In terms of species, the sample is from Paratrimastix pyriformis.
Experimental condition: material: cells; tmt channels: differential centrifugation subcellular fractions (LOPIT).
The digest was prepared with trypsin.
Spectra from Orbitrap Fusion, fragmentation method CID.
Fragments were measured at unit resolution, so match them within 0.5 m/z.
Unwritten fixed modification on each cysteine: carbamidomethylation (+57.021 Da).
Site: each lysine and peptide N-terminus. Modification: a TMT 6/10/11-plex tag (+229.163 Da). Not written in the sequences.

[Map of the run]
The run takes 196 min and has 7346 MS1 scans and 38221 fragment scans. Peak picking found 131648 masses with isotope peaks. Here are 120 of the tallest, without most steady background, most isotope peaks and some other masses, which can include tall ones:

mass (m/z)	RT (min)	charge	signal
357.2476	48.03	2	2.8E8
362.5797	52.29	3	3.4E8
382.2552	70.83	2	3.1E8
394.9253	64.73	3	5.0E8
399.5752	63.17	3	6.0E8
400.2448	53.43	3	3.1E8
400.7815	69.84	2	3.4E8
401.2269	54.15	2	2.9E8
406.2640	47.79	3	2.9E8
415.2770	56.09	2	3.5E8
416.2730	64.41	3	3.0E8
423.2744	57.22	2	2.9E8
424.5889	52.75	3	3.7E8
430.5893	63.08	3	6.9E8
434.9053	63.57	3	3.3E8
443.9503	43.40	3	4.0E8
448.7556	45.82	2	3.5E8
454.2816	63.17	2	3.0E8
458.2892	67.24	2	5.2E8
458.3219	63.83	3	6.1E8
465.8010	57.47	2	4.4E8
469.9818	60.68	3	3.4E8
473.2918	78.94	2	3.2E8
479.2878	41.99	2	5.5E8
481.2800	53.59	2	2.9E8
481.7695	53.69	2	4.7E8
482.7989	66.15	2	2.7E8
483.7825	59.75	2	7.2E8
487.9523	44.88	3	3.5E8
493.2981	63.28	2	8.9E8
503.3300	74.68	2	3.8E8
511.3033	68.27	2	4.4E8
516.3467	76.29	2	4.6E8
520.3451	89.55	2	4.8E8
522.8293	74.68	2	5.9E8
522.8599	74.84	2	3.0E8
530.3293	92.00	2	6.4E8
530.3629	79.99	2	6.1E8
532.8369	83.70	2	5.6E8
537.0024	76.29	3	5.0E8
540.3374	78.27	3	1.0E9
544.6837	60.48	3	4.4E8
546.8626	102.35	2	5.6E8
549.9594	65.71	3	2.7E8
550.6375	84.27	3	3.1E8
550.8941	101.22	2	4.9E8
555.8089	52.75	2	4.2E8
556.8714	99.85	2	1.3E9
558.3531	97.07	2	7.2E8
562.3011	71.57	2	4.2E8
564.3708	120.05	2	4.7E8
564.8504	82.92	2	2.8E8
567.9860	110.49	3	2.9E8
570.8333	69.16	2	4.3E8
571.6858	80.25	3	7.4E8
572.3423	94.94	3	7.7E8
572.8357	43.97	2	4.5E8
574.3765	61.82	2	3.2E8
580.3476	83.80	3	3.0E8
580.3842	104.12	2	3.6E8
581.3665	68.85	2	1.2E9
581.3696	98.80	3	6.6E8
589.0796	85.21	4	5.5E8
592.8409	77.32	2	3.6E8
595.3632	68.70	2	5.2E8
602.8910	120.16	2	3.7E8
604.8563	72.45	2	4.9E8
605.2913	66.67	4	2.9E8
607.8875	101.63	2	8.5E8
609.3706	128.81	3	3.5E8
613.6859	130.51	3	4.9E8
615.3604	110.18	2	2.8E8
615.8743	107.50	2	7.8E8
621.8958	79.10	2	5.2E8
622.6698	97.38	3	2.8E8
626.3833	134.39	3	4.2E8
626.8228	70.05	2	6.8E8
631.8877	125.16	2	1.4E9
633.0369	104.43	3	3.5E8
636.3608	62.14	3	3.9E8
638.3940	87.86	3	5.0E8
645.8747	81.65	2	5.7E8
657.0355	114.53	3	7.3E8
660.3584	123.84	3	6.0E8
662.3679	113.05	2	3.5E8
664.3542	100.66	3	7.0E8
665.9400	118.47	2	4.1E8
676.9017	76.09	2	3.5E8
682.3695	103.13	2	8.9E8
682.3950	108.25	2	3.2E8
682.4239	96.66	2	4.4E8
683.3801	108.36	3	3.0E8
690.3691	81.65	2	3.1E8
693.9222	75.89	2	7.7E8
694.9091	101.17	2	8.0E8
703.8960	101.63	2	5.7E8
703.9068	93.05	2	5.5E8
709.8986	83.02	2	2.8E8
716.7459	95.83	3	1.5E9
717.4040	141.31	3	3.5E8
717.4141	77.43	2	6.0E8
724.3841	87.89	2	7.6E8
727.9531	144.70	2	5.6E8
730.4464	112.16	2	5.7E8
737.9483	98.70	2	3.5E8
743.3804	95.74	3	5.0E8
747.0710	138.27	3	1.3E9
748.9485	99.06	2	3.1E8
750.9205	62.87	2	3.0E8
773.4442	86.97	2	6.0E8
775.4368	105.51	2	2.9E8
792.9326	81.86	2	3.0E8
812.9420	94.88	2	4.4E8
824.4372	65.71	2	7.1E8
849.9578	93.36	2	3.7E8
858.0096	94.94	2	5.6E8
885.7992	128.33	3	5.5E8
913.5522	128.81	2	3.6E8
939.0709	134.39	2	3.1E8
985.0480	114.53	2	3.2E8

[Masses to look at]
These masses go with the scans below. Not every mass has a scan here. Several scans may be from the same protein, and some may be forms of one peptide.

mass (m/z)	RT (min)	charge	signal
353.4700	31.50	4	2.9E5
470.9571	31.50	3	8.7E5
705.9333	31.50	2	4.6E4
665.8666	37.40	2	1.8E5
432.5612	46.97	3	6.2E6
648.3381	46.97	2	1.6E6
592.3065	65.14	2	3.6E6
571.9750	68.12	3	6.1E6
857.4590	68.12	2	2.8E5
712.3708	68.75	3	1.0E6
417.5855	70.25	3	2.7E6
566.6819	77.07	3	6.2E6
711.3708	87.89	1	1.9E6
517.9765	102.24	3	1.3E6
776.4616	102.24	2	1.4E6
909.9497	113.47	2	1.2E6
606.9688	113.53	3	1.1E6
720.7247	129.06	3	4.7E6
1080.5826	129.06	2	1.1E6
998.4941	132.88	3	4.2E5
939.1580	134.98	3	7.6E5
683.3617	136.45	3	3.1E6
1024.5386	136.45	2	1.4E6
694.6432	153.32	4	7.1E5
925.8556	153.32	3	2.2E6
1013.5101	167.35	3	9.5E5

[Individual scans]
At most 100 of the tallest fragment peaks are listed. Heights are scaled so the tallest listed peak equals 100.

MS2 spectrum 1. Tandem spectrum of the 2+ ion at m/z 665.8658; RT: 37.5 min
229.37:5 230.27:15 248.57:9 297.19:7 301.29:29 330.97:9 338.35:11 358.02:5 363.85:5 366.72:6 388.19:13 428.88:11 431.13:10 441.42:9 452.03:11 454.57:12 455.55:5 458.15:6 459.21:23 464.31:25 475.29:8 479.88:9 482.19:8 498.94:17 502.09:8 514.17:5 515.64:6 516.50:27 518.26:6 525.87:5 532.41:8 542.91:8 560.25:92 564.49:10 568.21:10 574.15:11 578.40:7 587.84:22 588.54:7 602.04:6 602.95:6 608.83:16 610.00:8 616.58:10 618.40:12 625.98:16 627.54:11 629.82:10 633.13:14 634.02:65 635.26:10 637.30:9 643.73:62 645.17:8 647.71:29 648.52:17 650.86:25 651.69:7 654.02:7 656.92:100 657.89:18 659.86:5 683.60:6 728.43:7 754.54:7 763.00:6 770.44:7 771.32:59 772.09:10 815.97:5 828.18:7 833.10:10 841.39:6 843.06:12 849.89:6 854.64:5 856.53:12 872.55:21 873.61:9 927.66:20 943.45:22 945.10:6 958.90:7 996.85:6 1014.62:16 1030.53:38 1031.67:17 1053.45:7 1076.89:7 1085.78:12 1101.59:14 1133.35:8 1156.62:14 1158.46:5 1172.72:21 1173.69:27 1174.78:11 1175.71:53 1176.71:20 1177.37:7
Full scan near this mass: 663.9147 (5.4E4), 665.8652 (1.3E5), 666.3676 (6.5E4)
Leading candidate: ASATPAQASAAR
Estimated confidence: near certain, 99%
From: Myb-like domain-containing protein (PAPYR_1903, A0ABQ8UVJ3)
Assignments:
301.29 b(1)
388.19 b(2)
431.13 a(3)
458.15 y(5)-NH3
459.21 b(3)
475.29 y(5)
532.41 a(4)
560.25 b(4)
656.92 precursor-H2O++
728.43 b(6)
771.32 y(8)
856.53 b(7)
872.55 y(9)
873.61 y(9) 13C
927.66 b(8)
943.45 y(10)
1014.62 b(9)
1030.53 y(11)
1031.67 y(11) 13C
1156.62 b(11)

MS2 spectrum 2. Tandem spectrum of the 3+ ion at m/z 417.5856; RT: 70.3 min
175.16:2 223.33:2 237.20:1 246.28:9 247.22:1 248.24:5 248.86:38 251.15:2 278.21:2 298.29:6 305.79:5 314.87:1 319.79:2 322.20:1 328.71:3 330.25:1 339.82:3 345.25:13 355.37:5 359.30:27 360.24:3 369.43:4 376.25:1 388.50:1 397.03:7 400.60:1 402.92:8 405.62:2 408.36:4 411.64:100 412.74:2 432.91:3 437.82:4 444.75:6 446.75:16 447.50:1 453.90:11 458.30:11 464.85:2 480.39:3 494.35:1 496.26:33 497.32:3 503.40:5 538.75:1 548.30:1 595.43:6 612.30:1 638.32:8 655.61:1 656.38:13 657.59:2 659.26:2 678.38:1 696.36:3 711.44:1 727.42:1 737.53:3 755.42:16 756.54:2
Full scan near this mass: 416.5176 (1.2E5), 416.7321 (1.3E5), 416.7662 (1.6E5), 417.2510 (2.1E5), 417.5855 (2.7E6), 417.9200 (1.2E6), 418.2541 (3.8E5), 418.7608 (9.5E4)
Leading candidate: DLPTVHIAR
Estimated confidence: near certain, 99%
From: Protein kinase domain-containing protein (PAPYR_9454, A0ABQ8U8A8)
Assignments:
175.16 y(1)
246.28 y(2)
248.86 y(4)++
298.29 y(5)++
328.71 b(4)++
345.25 b(1)
359.30 y(3)
360.24 y(3) 13C
411.64 precursor-H2O+++
446.75 b(6)++
453.90 y(8)++
458.30 b(2)
496.26 y(4)
497.32 y(4) 13C
503.40 b(7)++
595.43 y(5)
638.32 b(4)-H2O
656.38 b(4)
696.36 y(6)
755.42 b(5)
756.54 b(5) 13C

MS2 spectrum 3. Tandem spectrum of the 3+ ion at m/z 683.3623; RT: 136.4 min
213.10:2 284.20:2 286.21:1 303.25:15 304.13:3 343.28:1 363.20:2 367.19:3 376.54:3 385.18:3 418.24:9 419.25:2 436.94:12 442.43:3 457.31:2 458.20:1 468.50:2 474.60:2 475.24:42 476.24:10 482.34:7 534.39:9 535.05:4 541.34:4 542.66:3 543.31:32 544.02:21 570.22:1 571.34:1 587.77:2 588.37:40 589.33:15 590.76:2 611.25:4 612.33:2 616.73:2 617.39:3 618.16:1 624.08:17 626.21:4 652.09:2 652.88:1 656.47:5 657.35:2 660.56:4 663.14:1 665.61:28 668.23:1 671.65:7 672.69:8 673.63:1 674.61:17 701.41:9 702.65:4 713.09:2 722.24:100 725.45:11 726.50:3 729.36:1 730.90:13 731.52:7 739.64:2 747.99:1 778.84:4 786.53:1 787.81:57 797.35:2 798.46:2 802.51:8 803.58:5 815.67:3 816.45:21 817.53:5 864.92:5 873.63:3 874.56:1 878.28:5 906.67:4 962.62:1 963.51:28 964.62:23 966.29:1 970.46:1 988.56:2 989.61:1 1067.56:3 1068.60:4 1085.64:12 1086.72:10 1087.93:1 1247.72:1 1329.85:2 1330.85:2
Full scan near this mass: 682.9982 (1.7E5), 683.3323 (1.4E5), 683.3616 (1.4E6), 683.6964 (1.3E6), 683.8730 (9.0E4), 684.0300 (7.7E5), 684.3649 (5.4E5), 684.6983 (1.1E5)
Leading candidate: LVVDCFPDATLIGDQR
Estimated confidence: near certain, 99%
From: Nudix hydrolase domain-containing protein (PAPYR_6204, A0ABQ8UFN4)
Assignments:
303.25 y(2)
418.24 y(3)
419.25 y(3) 13C
442.43 b(2)
475.24 y(4)
476.24 y(4) 13C
534.39 y(10)-H2O++
541.34 b(3)
543.31 y(10)++
588.37 y(5)
589.33 y(5) 13C
624.08 b(9)++
656.47 b(4)
657.35 b(4) 13C
665.61 b(10)-H2O++
674.61 b(10)++
701.41 y(6)
722.24 b(11)-H2O++
730.90 b(11)++
787.81 b(12)++
802.51 y(7)
803.58 y(7) 13C
816.45 b(5)
817.53 b(5) 13C
963.51 b(6)
988.56 y(9)
989.61 y(9) 13C
1067.56 y(10)-H2O
1068.60 y(10)-NH3
1085.64 y(10)
1086.72 y(10) 13C

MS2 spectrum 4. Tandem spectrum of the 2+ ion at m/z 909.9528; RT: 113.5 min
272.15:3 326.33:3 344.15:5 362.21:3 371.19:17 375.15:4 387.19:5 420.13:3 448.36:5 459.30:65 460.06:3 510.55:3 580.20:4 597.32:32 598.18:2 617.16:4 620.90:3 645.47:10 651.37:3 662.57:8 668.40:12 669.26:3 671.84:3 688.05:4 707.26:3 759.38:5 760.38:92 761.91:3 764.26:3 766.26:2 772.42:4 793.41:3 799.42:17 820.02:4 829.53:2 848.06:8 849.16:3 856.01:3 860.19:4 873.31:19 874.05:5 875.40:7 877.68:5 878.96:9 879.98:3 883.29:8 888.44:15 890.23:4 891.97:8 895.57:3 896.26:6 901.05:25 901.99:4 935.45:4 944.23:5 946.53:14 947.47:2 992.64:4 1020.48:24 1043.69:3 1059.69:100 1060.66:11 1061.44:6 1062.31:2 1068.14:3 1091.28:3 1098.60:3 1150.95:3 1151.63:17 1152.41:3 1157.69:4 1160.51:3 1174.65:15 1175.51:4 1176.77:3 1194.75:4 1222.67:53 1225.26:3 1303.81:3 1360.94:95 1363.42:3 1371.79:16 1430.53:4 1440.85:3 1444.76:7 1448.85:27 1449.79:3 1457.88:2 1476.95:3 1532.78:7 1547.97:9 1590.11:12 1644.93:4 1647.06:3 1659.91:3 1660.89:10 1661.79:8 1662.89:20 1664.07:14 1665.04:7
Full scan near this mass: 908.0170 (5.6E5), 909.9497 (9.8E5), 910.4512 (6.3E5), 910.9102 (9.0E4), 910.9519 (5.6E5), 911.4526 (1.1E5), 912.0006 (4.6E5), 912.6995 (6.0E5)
Leading candidate: GGDGEDLFMAPEVPR
Estimated confidence: near certain, 99%
From: Protein kinase domain-containing protein (PAPYR_9454, A0ABQ8U8A8)
Assignments:
272.15 y(2)
326.33 b(2)-H2O
344.15 b(2)
371.19 y(3)
459.30 b(3)
597.32 y(5)
598.18 y(5) 13C
645.47 b(5)
651.37 y(6)-NH3
668.40 y(6)
669.26 y(6) 13C
760.38 b(6)
799.42 y(7)
873.31 b(7)
901.05 precursor-H2O++
946.53 y(8)
947.47 y(8) 13C
1020.48 b(8)
1059.69 y(9)
1060.66 y(9) 13C
1151.63 b(9)
1157.69 y(10)-NH3
1174.65 y(10)
1175.51 y(10) 13C
1222.67 b(10)
1303.81 y(11)
1360.94 y(12)
1448.85 b(12)
1449.79 b(12) 13C
1532.78 y(14)
1547.97 b(13)
1644.93 b(14)

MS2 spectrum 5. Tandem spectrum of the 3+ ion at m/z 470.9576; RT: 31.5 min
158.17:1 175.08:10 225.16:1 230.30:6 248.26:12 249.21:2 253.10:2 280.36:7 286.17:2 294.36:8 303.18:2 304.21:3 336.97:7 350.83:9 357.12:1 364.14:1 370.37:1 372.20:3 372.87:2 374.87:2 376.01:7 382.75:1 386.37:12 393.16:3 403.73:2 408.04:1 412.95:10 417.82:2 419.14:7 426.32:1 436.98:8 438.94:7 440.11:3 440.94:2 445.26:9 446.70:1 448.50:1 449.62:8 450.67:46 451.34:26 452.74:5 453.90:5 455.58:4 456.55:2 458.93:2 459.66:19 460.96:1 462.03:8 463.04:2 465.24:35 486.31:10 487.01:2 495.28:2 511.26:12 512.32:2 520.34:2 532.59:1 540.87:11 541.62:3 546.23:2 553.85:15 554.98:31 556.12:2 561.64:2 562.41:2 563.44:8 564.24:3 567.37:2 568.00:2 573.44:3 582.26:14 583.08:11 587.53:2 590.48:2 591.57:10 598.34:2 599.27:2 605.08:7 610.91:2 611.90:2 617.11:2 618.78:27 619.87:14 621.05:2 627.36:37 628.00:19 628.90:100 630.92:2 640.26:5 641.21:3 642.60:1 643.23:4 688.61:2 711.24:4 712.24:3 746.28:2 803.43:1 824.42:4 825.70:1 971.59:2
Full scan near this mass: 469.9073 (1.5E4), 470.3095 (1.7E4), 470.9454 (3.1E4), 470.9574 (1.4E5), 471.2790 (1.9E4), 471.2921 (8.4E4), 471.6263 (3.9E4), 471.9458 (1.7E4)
Leading candidate: KLAEAHQR
Estimated confidence: near certain, 99%
From: Uncharacterized protein (PAPYR_5870, A0ABQ8UGV5)
Assignments:
175.08 y(1)
286.17 y(2)-NH3
294.36 b(1)++
350.83 b(2)++
386.37 b(3)++
412.95 y(7)++
450.67 b(4)++
465.24 precursor-H2O+++
486.31 b(5)++
511.26 y(4)
512.32 y(4) 13C
554.98 b(6)++
618.78 b(7)++
640.26 y(5)
641.21 y(5) 13C
711.24 y(6)
824.42 y(7)

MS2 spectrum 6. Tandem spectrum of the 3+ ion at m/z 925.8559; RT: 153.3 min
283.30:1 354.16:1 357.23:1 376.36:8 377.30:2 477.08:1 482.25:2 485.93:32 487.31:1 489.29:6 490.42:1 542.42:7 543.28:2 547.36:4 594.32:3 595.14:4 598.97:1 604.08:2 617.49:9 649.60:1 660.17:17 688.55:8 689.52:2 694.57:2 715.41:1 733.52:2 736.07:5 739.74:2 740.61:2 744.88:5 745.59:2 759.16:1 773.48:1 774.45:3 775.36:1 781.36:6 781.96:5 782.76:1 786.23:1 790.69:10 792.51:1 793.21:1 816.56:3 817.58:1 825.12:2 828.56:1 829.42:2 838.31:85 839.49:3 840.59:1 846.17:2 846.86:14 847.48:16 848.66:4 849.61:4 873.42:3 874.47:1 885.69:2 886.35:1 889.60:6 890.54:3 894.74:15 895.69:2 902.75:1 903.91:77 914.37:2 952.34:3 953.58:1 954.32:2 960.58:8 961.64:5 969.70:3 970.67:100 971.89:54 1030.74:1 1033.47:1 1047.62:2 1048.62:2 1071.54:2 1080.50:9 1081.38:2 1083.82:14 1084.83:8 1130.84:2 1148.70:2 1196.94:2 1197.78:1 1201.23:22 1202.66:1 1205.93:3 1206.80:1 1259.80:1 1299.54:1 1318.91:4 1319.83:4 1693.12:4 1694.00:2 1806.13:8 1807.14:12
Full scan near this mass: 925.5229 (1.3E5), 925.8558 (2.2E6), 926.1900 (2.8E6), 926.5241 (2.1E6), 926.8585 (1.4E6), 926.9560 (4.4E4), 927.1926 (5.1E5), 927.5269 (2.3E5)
Leading candidate: FGIGGLDASTGICTLLPGQAQIK
Estimated confidence: near certain, 99%
From: Protein kinase domain-containing protein (PAPYR_9454, A0ABQ8U8A8)
Assignments:
376.36 y(1)
485.93 y(7)++
489.29 y(2)
490.42 y(2) 13C
542.42 y(8)++
547.36 b(3)
594.32 b(11)-H2O++
617.49 y(3)
660.17 b(12)++
688.55 y(4)
689.52 y(4) 13C
774.45 b(6)
775.36 b(6) 13C
790.69 b(14)++
816.56 y(5)
817.58 y(5) 13C
838.31 b(15)-H2O++
846.86 b(15)++
889.60 b(7)
890.54 b(7) 13C
894.74 b(16)-H2O++
903.91 b(16)++
952.34 b(17)++
960.58 b(8)
961.64 b(8) 13C
970.67 y(7)
1047.62 b(9)
1080.50 b(20)++
1083.82 y(8)
1084.83 y(8) 13C
1318.91 b(12)
1693.12 b(15)
1694.00 b(15) 13C
1806.13 b(16)

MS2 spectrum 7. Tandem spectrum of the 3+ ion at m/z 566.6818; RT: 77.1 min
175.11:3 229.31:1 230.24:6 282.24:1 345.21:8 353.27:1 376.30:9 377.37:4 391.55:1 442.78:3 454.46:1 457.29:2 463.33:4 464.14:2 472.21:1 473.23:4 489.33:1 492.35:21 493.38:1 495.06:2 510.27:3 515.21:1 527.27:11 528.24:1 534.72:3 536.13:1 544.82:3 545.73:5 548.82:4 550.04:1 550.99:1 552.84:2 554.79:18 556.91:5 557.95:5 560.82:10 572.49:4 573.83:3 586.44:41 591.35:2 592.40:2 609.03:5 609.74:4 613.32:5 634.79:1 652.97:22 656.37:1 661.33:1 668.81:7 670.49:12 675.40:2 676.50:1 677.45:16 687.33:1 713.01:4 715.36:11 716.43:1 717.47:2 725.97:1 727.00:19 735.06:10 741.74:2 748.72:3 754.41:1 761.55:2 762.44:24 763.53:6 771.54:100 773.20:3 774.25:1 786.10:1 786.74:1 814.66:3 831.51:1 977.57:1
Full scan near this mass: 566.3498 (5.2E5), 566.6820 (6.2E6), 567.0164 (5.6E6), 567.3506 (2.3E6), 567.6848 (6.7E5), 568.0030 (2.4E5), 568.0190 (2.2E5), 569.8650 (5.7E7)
Leading candidate: DQLEVKPALAR
Estimated confidence: near certain, 99%
From: Protein kinase domain-containing protein (PAPYR_9454, A0ABQ8U8A8)
Assignments:
175.11 y(1)
345.21 b(1)
442.78 y(6)++
473.23 b(2)
492.35 y(7)++
510.27 y(5)-NH3
527.27 y(5)
528.24 y(5) 13C
556.91 y(8)++
560.82 precursor-H2O+++
586.44 b(6)++
613.32 y(9)++
670.49 b(8)++
677.45 y(10)++
715.36 b(4)
716.43 b(4) 13C
727.00 b(9)++
762.44 b(10)++

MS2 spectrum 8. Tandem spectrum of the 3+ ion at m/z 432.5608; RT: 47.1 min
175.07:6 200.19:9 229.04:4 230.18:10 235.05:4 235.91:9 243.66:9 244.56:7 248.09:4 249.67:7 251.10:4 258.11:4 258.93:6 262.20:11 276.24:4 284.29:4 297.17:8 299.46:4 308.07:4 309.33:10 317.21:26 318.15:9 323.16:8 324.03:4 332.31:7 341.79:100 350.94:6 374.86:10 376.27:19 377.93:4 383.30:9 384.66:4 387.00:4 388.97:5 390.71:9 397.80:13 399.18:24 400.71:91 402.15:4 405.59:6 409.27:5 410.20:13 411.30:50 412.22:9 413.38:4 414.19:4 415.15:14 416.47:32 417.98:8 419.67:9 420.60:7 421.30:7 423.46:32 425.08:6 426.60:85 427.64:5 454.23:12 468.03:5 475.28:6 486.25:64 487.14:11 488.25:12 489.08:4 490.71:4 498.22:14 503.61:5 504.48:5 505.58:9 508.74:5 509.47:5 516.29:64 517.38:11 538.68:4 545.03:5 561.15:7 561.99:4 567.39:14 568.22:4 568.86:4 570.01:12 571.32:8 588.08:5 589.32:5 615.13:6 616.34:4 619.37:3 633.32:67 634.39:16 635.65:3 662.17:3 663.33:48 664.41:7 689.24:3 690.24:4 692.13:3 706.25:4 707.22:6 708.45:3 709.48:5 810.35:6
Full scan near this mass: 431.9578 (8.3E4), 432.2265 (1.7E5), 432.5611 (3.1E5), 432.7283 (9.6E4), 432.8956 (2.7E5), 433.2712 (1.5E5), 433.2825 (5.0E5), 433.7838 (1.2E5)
Leading candidate: GQTFFSHSR
Estimated confidence: near certain, 99%
From: Nudix hydrolase domain-containing protein (PAPYR_6204, A0ABQ8UFN4)
Assignments:
175.07 y(1)
200.19 y(3)++
243.66 y(4)++
262.20 y(2)
317.21 y(5)++
390.71 y(6)++
399.18 y(3)
415.15 b(2)
426.60 precursor-H2O+++
486.25 y(4)
487.14 y(4) 13C
488.25 a(3)
498.22 b(3)-H2O
505.58 y(8)++
516.29 b(3)
517.38 b(3) 13C
633.32 y(5)
634.39 y(5) 13C
663.33 b(4)
664.41 b(4) 13C
810.35 b(5)

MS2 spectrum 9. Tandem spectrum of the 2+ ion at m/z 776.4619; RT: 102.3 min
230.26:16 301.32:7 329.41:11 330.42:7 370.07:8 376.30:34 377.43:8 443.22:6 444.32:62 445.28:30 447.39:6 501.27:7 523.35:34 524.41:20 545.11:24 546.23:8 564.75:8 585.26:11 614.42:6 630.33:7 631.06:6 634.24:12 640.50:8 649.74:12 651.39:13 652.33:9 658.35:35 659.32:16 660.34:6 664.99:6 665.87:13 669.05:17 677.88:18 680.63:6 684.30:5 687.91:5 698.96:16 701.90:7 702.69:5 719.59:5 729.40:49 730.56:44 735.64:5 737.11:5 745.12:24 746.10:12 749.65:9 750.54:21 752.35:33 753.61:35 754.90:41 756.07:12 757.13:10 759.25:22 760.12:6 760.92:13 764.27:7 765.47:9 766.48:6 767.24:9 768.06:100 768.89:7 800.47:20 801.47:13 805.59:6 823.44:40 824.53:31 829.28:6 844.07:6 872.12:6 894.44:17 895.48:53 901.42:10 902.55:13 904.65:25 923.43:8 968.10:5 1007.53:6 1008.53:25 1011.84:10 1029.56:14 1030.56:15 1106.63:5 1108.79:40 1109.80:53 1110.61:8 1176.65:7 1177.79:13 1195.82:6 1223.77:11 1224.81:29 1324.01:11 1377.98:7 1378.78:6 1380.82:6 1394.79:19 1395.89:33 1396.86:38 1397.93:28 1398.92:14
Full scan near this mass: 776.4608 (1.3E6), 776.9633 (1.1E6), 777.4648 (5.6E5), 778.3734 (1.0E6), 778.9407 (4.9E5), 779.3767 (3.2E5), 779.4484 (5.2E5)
Leading candidate: VDTLAATQFK
Estimated confidence: near certain, 99%
From: Protein kinase domain-containing protein (PAPYR_9454, A0ABQ8U8A8)
Assignments:
301.32 a(1)
329.41 b(1)
376.30 y(1)
377.43 y(1) 13C
444.32 b(2)
523.35 y(2)
545.11 b(3)
546.23 b(3) 13C
630.33 a(4)
640.50 b(4)-H2O
651.39 y(3)
658.35 b(4)
659.32 b(4) 13C
729.40 b(5)
752.35 y(4)
767.24 precursor-H2O++
800.47 b(6)
801.47 b(6) 13C
805.59 y(5)-H2O
823.44 y(5)
894.44 y(6)
901.42 b(7)
1007.53 y(7)
1029.56 b(8)
1108.79 y(8)
1176.65 b(9)
1223.77 y(9)

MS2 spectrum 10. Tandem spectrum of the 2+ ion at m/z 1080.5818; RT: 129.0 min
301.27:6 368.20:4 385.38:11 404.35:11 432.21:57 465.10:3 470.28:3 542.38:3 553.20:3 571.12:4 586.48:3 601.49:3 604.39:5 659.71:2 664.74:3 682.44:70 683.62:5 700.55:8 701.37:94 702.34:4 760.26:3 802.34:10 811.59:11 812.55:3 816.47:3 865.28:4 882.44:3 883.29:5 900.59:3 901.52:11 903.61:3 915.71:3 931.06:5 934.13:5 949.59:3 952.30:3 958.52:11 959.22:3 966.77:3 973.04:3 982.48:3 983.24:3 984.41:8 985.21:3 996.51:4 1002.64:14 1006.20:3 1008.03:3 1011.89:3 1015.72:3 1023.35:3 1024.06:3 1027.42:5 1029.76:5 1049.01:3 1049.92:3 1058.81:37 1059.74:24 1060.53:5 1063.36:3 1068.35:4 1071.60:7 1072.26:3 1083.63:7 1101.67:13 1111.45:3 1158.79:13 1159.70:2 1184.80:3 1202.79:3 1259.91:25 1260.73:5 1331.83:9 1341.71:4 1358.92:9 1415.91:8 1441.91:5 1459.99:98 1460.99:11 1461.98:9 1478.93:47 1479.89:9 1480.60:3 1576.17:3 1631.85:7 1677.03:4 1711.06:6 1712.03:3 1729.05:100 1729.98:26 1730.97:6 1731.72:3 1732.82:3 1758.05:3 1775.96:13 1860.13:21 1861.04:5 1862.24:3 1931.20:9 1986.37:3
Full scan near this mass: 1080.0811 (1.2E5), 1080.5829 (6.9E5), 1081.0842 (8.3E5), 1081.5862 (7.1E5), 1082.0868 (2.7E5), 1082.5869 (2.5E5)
Leading candidate: AMPGDTVTVTFEPTVPLR
Estimated confidence: near certain, 99%
From: Protein kinase domain-containing protein (PAPYR_9454, A0ABQ8U8A8)
Assignments:
301.27 b(1)
385.38 y(3)
404.35 a(2)
432.21 b(2)
586.48 b(4)
682.44 y(6)
701.37 b(5)
702.34 b(5) 13C
802.34 b(6)
811.59 y(7)
812.55 y(7) 13C
865.28 y(16)++
901.52 b(7)
958.52 y(8)
984.41 b(8)-H2O
985.21 b(8)-H2O 13C
1002.64 b(8)
1083.63 b(9)-H2O
1101.67 b(9)
1158.79 y(10)
1159.70 y(10) 13C
1184.80 b(10)-H2O
1202.79 b(10)
1259.91 y(11)
1260.73 y(11) 13C
1331.83 b(11)-H2O
1358.92 y(12)
1441.91 y(13)-H2O
1459.99 y(13)
1460.99 y(13) 13C
1478.93 b(12)
1479.89 b(12) 13C
1631.85 y(15)
1677.03 b(14)
1711.06 y(16)-H2O
1729.05 y(16)
1729.98 y(16) 13C
1758.05 b(15)-H2O
1775.96 b(15)
1860.13 y(17)
1861.04 y(17) 13C

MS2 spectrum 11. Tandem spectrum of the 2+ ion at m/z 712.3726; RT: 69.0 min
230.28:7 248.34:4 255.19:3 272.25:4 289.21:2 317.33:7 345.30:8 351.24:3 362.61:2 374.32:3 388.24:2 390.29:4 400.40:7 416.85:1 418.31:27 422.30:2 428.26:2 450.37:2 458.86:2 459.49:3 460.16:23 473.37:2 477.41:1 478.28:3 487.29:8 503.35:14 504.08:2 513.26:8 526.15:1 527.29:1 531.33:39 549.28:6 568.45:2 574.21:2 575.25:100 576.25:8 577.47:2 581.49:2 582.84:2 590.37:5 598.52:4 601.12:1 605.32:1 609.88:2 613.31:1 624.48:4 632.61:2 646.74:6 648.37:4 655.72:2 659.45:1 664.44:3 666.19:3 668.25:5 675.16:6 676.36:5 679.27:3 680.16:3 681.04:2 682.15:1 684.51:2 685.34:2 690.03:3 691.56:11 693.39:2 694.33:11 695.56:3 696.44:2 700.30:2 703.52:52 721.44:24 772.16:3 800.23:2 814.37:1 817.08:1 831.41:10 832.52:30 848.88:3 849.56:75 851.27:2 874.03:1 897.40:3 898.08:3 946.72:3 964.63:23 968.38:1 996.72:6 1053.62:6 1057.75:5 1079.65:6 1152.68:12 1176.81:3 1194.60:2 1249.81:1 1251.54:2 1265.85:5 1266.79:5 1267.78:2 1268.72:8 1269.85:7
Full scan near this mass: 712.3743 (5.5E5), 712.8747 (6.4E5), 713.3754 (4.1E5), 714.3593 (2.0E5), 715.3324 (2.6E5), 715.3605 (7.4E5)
Leading candidate: DDDQPPVGVPR
Estimated confidence: near certain, 99%
From: Myb-like domain-containing protein (PAPYR_1903, A0ABQ8UVJ3)
Assignments:
255.19 y(2)-NH3
272.25 y(2)
317.33 a(1)
345.30 b(1)
428.26 y(4)
460.16 b(2)
531.33 y(10)-H2O++
575.25 b(3)
576.25 b(3) 13C
624.48 y(6)
685.34 b(4)-H2O
721.44 y(7)
832.52 y(8)-NH3
849.56 y(8)
897.40 b(6)
946.72 y(9)-H2O
964.63 y(9)
996.72 b(7)
1053.62 b(8)
1079.65 y(10)
1152.68 b(9)

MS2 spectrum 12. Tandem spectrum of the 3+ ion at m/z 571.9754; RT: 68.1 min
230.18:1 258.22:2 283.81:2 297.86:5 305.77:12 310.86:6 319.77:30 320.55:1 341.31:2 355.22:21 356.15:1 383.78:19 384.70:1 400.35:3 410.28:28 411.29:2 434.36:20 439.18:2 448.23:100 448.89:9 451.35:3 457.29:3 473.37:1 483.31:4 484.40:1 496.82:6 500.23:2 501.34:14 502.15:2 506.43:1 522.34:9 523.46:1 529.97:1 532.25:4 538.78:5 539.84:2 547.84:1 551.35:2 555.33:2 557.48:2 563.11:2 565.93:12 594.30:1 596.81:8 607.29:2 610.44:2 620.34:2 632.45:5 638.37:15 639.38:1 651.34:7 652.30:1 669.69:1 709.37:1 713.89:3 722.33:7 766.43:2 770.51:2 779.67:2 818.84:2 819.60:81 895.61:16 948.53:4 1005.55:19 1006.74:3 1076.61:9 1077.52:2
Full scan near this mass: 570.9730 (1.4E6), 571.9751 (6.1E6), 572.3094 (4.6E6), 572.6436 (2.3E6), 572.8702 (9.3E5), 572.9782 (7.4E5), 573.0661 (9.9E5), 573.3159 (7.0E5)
Leading candidate: GITHAGEPAEAYLR
Estimated confidence: near certain, 99%
From: Protein kinase domain-containing protein (PAPYR_9454, A0ABQ8U8A8)
Assignments:
319.77 b(4)++
355.22 b(5)++
383.78 b(6)++
400.35 b(2)
410.28 y(7)++
434.36 y(3)-NH3
448.23 b(7)++
451.35 y(3)
483.31 b(3)-H2O
484.40 b(3)-H2O 13C
496.82 b(8)++
501.34 b(3)
502.15 b(3) 13C
522.34 y(4)
523.46 y(4) 13C
532.25 b(9)++
538.78 y(10)++
565.93 precursor-H2O+++
596.81 b(10)++
607.29 y(11)++
632.45 b(11)++
638.37 b(4)
639.38 b(4) 13C
651.34 y(5)
652.30 y(5) 13C
713.89 b(12)++
722.33 y(6)
819.60 y(7)
895.61 b(7)
948.53 y(8)
1005.55 y(9)
1006.74 y(9) 13C
1076.61 y(10)
1077.52 y(10) 13C

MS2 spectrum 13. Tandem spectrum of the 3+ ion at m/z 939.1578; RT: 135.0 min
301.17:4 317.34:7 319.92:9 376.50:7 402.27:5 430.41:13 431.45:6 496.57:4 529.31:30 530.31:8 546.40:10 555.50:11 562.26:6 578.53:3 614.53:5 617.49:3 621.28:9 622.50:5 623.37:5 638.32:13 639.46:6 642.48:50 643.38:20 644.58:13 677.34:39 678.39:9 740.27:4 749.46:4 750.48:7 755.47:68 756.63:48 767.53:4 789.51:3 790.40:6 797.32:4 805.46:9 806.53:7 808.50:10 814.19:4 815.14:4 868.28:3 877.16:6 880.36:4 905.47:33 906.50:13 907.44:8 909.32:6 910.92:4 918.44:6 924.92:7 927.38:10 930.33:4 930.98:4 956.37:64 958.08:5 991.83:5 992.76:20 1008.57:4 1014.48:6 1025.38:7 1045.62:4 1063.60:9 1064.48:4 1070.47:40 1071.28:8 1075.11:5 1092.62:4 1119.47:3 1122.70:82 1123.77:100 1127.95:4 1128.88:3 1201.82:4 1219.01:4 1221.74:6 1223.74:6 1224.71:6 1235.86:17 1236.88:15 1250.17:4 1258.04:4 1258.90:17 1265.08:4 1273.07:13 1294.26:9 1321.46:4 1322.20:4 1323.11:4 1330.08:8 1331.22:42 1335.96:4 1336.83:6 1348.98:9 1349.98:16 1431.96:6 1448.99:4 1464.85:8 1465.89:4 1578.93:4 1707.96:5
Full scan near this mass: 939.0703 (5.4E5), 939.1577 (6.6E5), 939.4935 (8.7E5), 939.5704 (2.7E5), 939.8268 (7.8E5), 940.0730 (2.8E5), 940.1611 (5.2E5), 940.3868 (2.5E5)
Leading candidate: ANFDIDSACLQLETQLEPLRPR
Estimated confidence: near certain, 99%
From: Pre-mRNA-splicing factor SPF27 (PAPYR_6316, A0ABQ8UFJ7)
Assignments:
301.17 b(1)
319.92 y(5)++
555.50 y(9)++
562.26 b(3)
621.28 y(5)-NH3
638.32 y(5)
639.46 y(5) 13C
677.34 b(4)
678.39 b(4) 13C
749.46 y(6)-H2O
750.48 y(6)-NH3
767.53 y(6)
789.51 b(12)++
790.40 b(5)
877.16 y(14)++
905.47 b(6)
906.50 b(6) 13C
956.37 y(16)++
1008.57 y(8)
1063.60 b(8)
1064.48 b(8) 13C
1070.47 y(18)++
1092.62 y(9)-NH3
1223.74 b(9)
1273.07 b(20)++
1336.83 b(10)
1464.85 b(11)
1465.89 b(11) 13C

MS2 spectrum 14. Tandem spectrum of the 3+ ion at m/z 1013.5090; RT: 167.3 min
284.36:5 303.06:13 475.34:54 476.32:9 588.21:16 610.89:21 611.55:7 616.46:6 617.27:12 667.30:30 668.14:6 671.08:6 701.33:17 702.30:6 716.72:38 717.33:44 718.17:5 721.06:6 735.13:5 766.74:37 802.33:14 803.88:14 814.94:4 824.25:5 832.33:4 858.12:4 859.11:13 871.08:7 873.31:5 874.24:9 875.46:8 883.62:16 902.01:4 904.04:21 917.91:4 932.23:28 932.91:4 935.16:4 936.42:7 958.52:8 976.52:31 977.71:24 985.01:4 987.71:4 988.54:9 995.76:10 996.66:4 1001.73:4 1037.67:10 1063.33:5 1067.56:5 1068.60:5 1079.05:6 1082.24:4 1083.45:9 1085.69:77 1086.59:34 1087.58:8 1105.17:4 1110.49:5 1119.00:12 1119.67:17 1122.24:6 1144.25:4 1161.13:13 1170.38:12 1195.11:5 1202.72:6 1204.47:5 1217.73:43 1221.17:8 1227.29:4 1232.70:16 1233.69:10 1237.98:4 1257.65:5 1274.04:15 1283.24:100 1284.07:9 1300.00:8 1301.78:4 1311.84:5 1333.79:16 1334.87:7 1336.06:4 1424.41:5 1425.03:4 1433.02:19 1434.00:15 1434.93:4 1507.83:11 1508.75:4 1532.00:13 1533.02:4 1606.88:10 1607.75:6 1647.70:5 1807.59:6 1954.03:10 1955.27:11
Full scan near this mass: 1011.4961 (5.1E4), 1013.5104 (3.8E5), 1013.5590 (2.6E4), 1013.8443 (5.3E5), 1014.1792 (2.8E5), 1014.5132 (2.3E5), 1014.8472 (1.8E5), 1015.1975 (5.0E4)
Relative to scan 3, this peptide measures about 990.44 Da heavier. Recurring here: that scan's y(2), y(4), y(5), y(6), y(7), y(9) and y(10). Moved by the same mass, divided by the ion's charge: that scan's b(3) to 1532.00 (b(12) here), b(6) to 1954.03 (b(15) here), b(9)++ to 1119.00 (b(18)++ here).
Leading candidate: GPFQSETPFLVVDCFPDATLIGDQR
Estimated confidence: near certain, 99%
From: Nudix hydrolase domain-containing protein (PAPYR_6204, A0ABQ8UFN4)
Assignments:
303.06 y(2)
475.34 y(4)
476.32 y(4) 13C
588.21 y(5)
610.89 b(9)++
617.27 y(11)++
701.33 y(6)
702.30 y(6) 13C
717.33 b(11)++
766.74 b(12)++
802.33 y(7)
803.88 y(14)++
824.25 b(13)++
904.04 b(14)++
958.52 b(7)-H2O
976.52 b(7)
988.54 y(9)
1067.56 y(10)-H2O
1068.60 y(10)-NH3
1083.45 b(17)++
1085.69 y(10)
1086.59 y(10) 13C
1119.00 b(18)++
1202.72 b(9)-H2O
1232.70 y(11)
1233.69 y(11) 13C
1274.04 b(21)-H2O++
1333.79 b(10)
1334.87 b(10) 13C
1433.02 b(24)++ or b(11)
1507.83 y(13)
1508.75 y(13) 13C
1532.00 b(12)
1533.02 b(12) 13C
1606.88 y(14)
1607.75 y(14) 13C
1954.03 b(15)

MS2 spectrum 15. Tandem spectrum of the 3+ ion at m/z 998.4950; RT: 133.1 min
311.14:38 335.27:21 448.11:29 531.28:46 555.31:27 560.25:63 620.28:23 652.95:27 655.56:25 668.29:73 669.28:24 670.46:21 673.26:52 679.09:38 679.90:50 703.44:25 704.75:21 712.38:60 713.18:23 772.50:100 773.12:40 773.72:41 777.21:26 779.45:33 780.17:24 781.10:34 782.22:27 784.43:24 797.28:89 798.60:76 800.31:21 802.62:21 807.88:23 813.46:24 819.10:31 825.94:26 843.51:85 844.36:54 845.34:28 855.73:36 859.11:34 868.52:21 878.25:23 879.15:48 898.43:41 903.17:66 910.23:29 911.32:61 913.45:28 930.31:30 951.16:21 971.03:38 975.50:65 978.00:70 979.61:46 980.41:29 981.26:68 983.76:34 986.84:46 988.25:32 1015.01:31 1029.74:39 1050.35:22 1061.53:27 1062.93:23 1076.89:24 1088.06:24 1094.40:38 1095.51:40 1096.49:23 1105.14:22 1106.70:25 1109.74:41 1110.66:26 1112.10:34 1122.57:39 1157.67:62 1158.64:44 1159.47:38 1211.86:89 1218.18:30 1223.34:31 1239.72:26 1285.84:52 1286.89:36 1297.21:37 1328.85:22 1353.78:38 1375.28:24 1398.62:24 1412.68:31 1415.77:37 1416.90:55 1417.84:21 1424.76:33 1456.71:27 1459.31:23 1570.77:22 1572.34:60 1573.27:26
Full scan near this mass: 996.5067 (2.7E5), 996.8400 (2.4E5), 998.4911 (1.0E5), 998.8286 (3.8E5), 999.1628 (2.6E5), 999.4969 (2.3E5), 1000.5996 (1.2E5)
Leading candidate: SQDLVAWQQAVDNAEAQLEHQNNR
Estimated confidence: near certain, 99%
From: Pre-mRNA-splicing factor SPF27 (PAPYR_6316, A0ABQ8UFJ7)
Assignments:
531.28 y(4)
555.31 y(9)++
560.25 b(3)
655.56 y(11)++ or y(17)+++
668.29 y(5)
669.28 y(5) 13C
703.44 y(12)-H2O++
712.38 y(12)++
772.50 b(5)
797.28 y(6)
843.51 b(6)
844.36 b(6) 13C
1157.67 b(8)
1158.64 b(8) 13C
1570.77 b(12)

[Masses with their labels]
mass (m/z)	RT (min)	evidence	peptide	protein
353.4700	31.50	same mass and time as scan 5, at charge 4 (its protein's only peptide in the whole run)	KLAEAHQR	Uncharacterized protein (A0ABQ8UGV5) (rests on one peptide)
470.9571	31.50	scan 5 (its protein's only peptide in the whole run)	KLAEAHQR	Uncharacterized protein (A0ABQ8UGV5) (rests on one peptide)
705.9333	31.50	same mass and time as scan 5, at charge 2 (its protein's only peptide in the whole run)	KLAEAHQR	Uncharacterized protein (A0ABQ8UGV5) (rests on one peptide)
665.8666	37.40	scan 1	ASATPAQASAAR	Myb-like domain-containing protein (A0ABQ8UVJ3)
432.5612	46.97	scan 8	GQTFFSHSR	Nudix hydrolase domain-containing protein (A0ABQ8UFN4)
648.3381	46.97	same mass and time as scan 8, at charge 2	GQTFFSHSR	Nudix hydrolase domain-containing protein (A0ABQ8UFN4)
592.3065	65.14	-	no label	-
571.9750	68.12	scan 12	GITHAGEPAEAYLR	Protein kinase domain-containing protein (A0ABQ8U8A8)
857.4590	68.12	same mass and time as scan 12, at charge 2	GITHAGEPAEAYLR	Protein kinase domain-containing protein (A0ABQ8U8A8)
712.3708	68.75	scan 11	DDDQPPVGVPR	Myb-like domain-containing protein (A0ABQ8UVJ3)
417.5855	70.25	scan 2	DLPTVHIAR	Protein kinase domain-containing protein (A0ABQ8U8A8)
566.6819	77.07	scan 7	DQLEVKPALAR	Protein kinase domain-containing protein (A0ABQ8U8A8)
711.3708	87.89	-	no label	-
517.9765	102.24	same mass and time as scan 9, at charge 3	VDTLAATQFK	Protein kinase domain-containing protein (A0ABQ8U8A8)
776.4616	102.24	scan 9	VDTLAATQFK	Protein kinase domain-containing protein (A0ABQ8U8A8)
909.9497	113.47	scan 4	GGDGEDLFMAPEVPR	Protein kinase domain-containing protein (A0ABQ8U8A8)
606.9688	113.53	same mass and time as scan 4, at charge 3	GGDGEDLFMAPEVPR	Protein kinase domain-containing protein (A0ABQ8U8A8)
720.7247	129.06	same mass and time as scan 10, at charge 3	AMPGDTVTVTFEPTVPLR	Protein kinase domain-containing protein (A0ABQ8U8A8)
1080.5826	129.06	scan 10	AMPGDTVTVTFEPTVPLR	Protein kinase domain-containing protein (A0ABQ8U8A8)
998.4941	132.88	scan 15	SQDLVAWQQAVDNAEAQLEHQNNR	Pre-mRNA-splicing factor SPF27 (A0ABQ8UFJ7)
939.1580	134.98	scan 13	ANFDIDSACLQLETQLEPLRPR	Pre-mRNA-splicing factor SPF27 (A0ABQ8UFJ7)
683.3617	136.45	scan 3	LVVDCFPDATLIGDQR	Nudix hydrolase domain-containing protein (A0ABQ8UFN4)
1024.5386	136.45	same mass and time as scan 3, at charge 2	LVVDCFPDATLIGDQR	Nudix hydrolase domain-containing protein (A0ABQ8UFN4)
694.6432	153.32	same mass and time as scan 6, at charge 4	FGIGGLDASTGICTLLPGQAQIK	Protein kinase domain-containing protein (A0ABQ8U8A8)
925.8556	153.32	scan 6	FGIGGLDASTGICTLLPGQAQIK	Protein kinase domain-containing protein (A0ABQ8U8A8)
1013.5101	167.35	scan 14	GPFQSETPFLVVDCFPDATLIGDQR	Nudix hydrolase domain-containing protein (A0ABQ8UFN4)

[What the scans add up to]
- Scans 1 and 11: 2 peptides of Myb-like domain-containing protein (PAPYR_1903, A0ABQ8UVJ3). These scans cover residues 1032-1043 and 2624-2634 of its 2915 residues.
- Scans 2, 4, 6, 7, 9, 10 and 12: 7 peptides of Protein kinase domain-containing protein (PAPYR_9454, A0ABQ8U8A8). These scans cover residues 37-50, 465-487, 604-614, 820-829, 899-916, 1142-1150 and 1670-1684 of its 1752 residues.
- Scans 3, 8 and 14: 3 peptides of Nudix hydrolase domain-containing protein (PAPYR_6204, A0ABQ8UFN4). These scans cover residues 16-40 and 74-82 of its 369 residues.
- Scans 13 and 15: 2 peptides of Pre-mRNA-splicing factor SPF27 (PAPYR_6316, A0ABQ8UFJ7). These scans cover residues 122-145 and 212-233 of its 301 residues.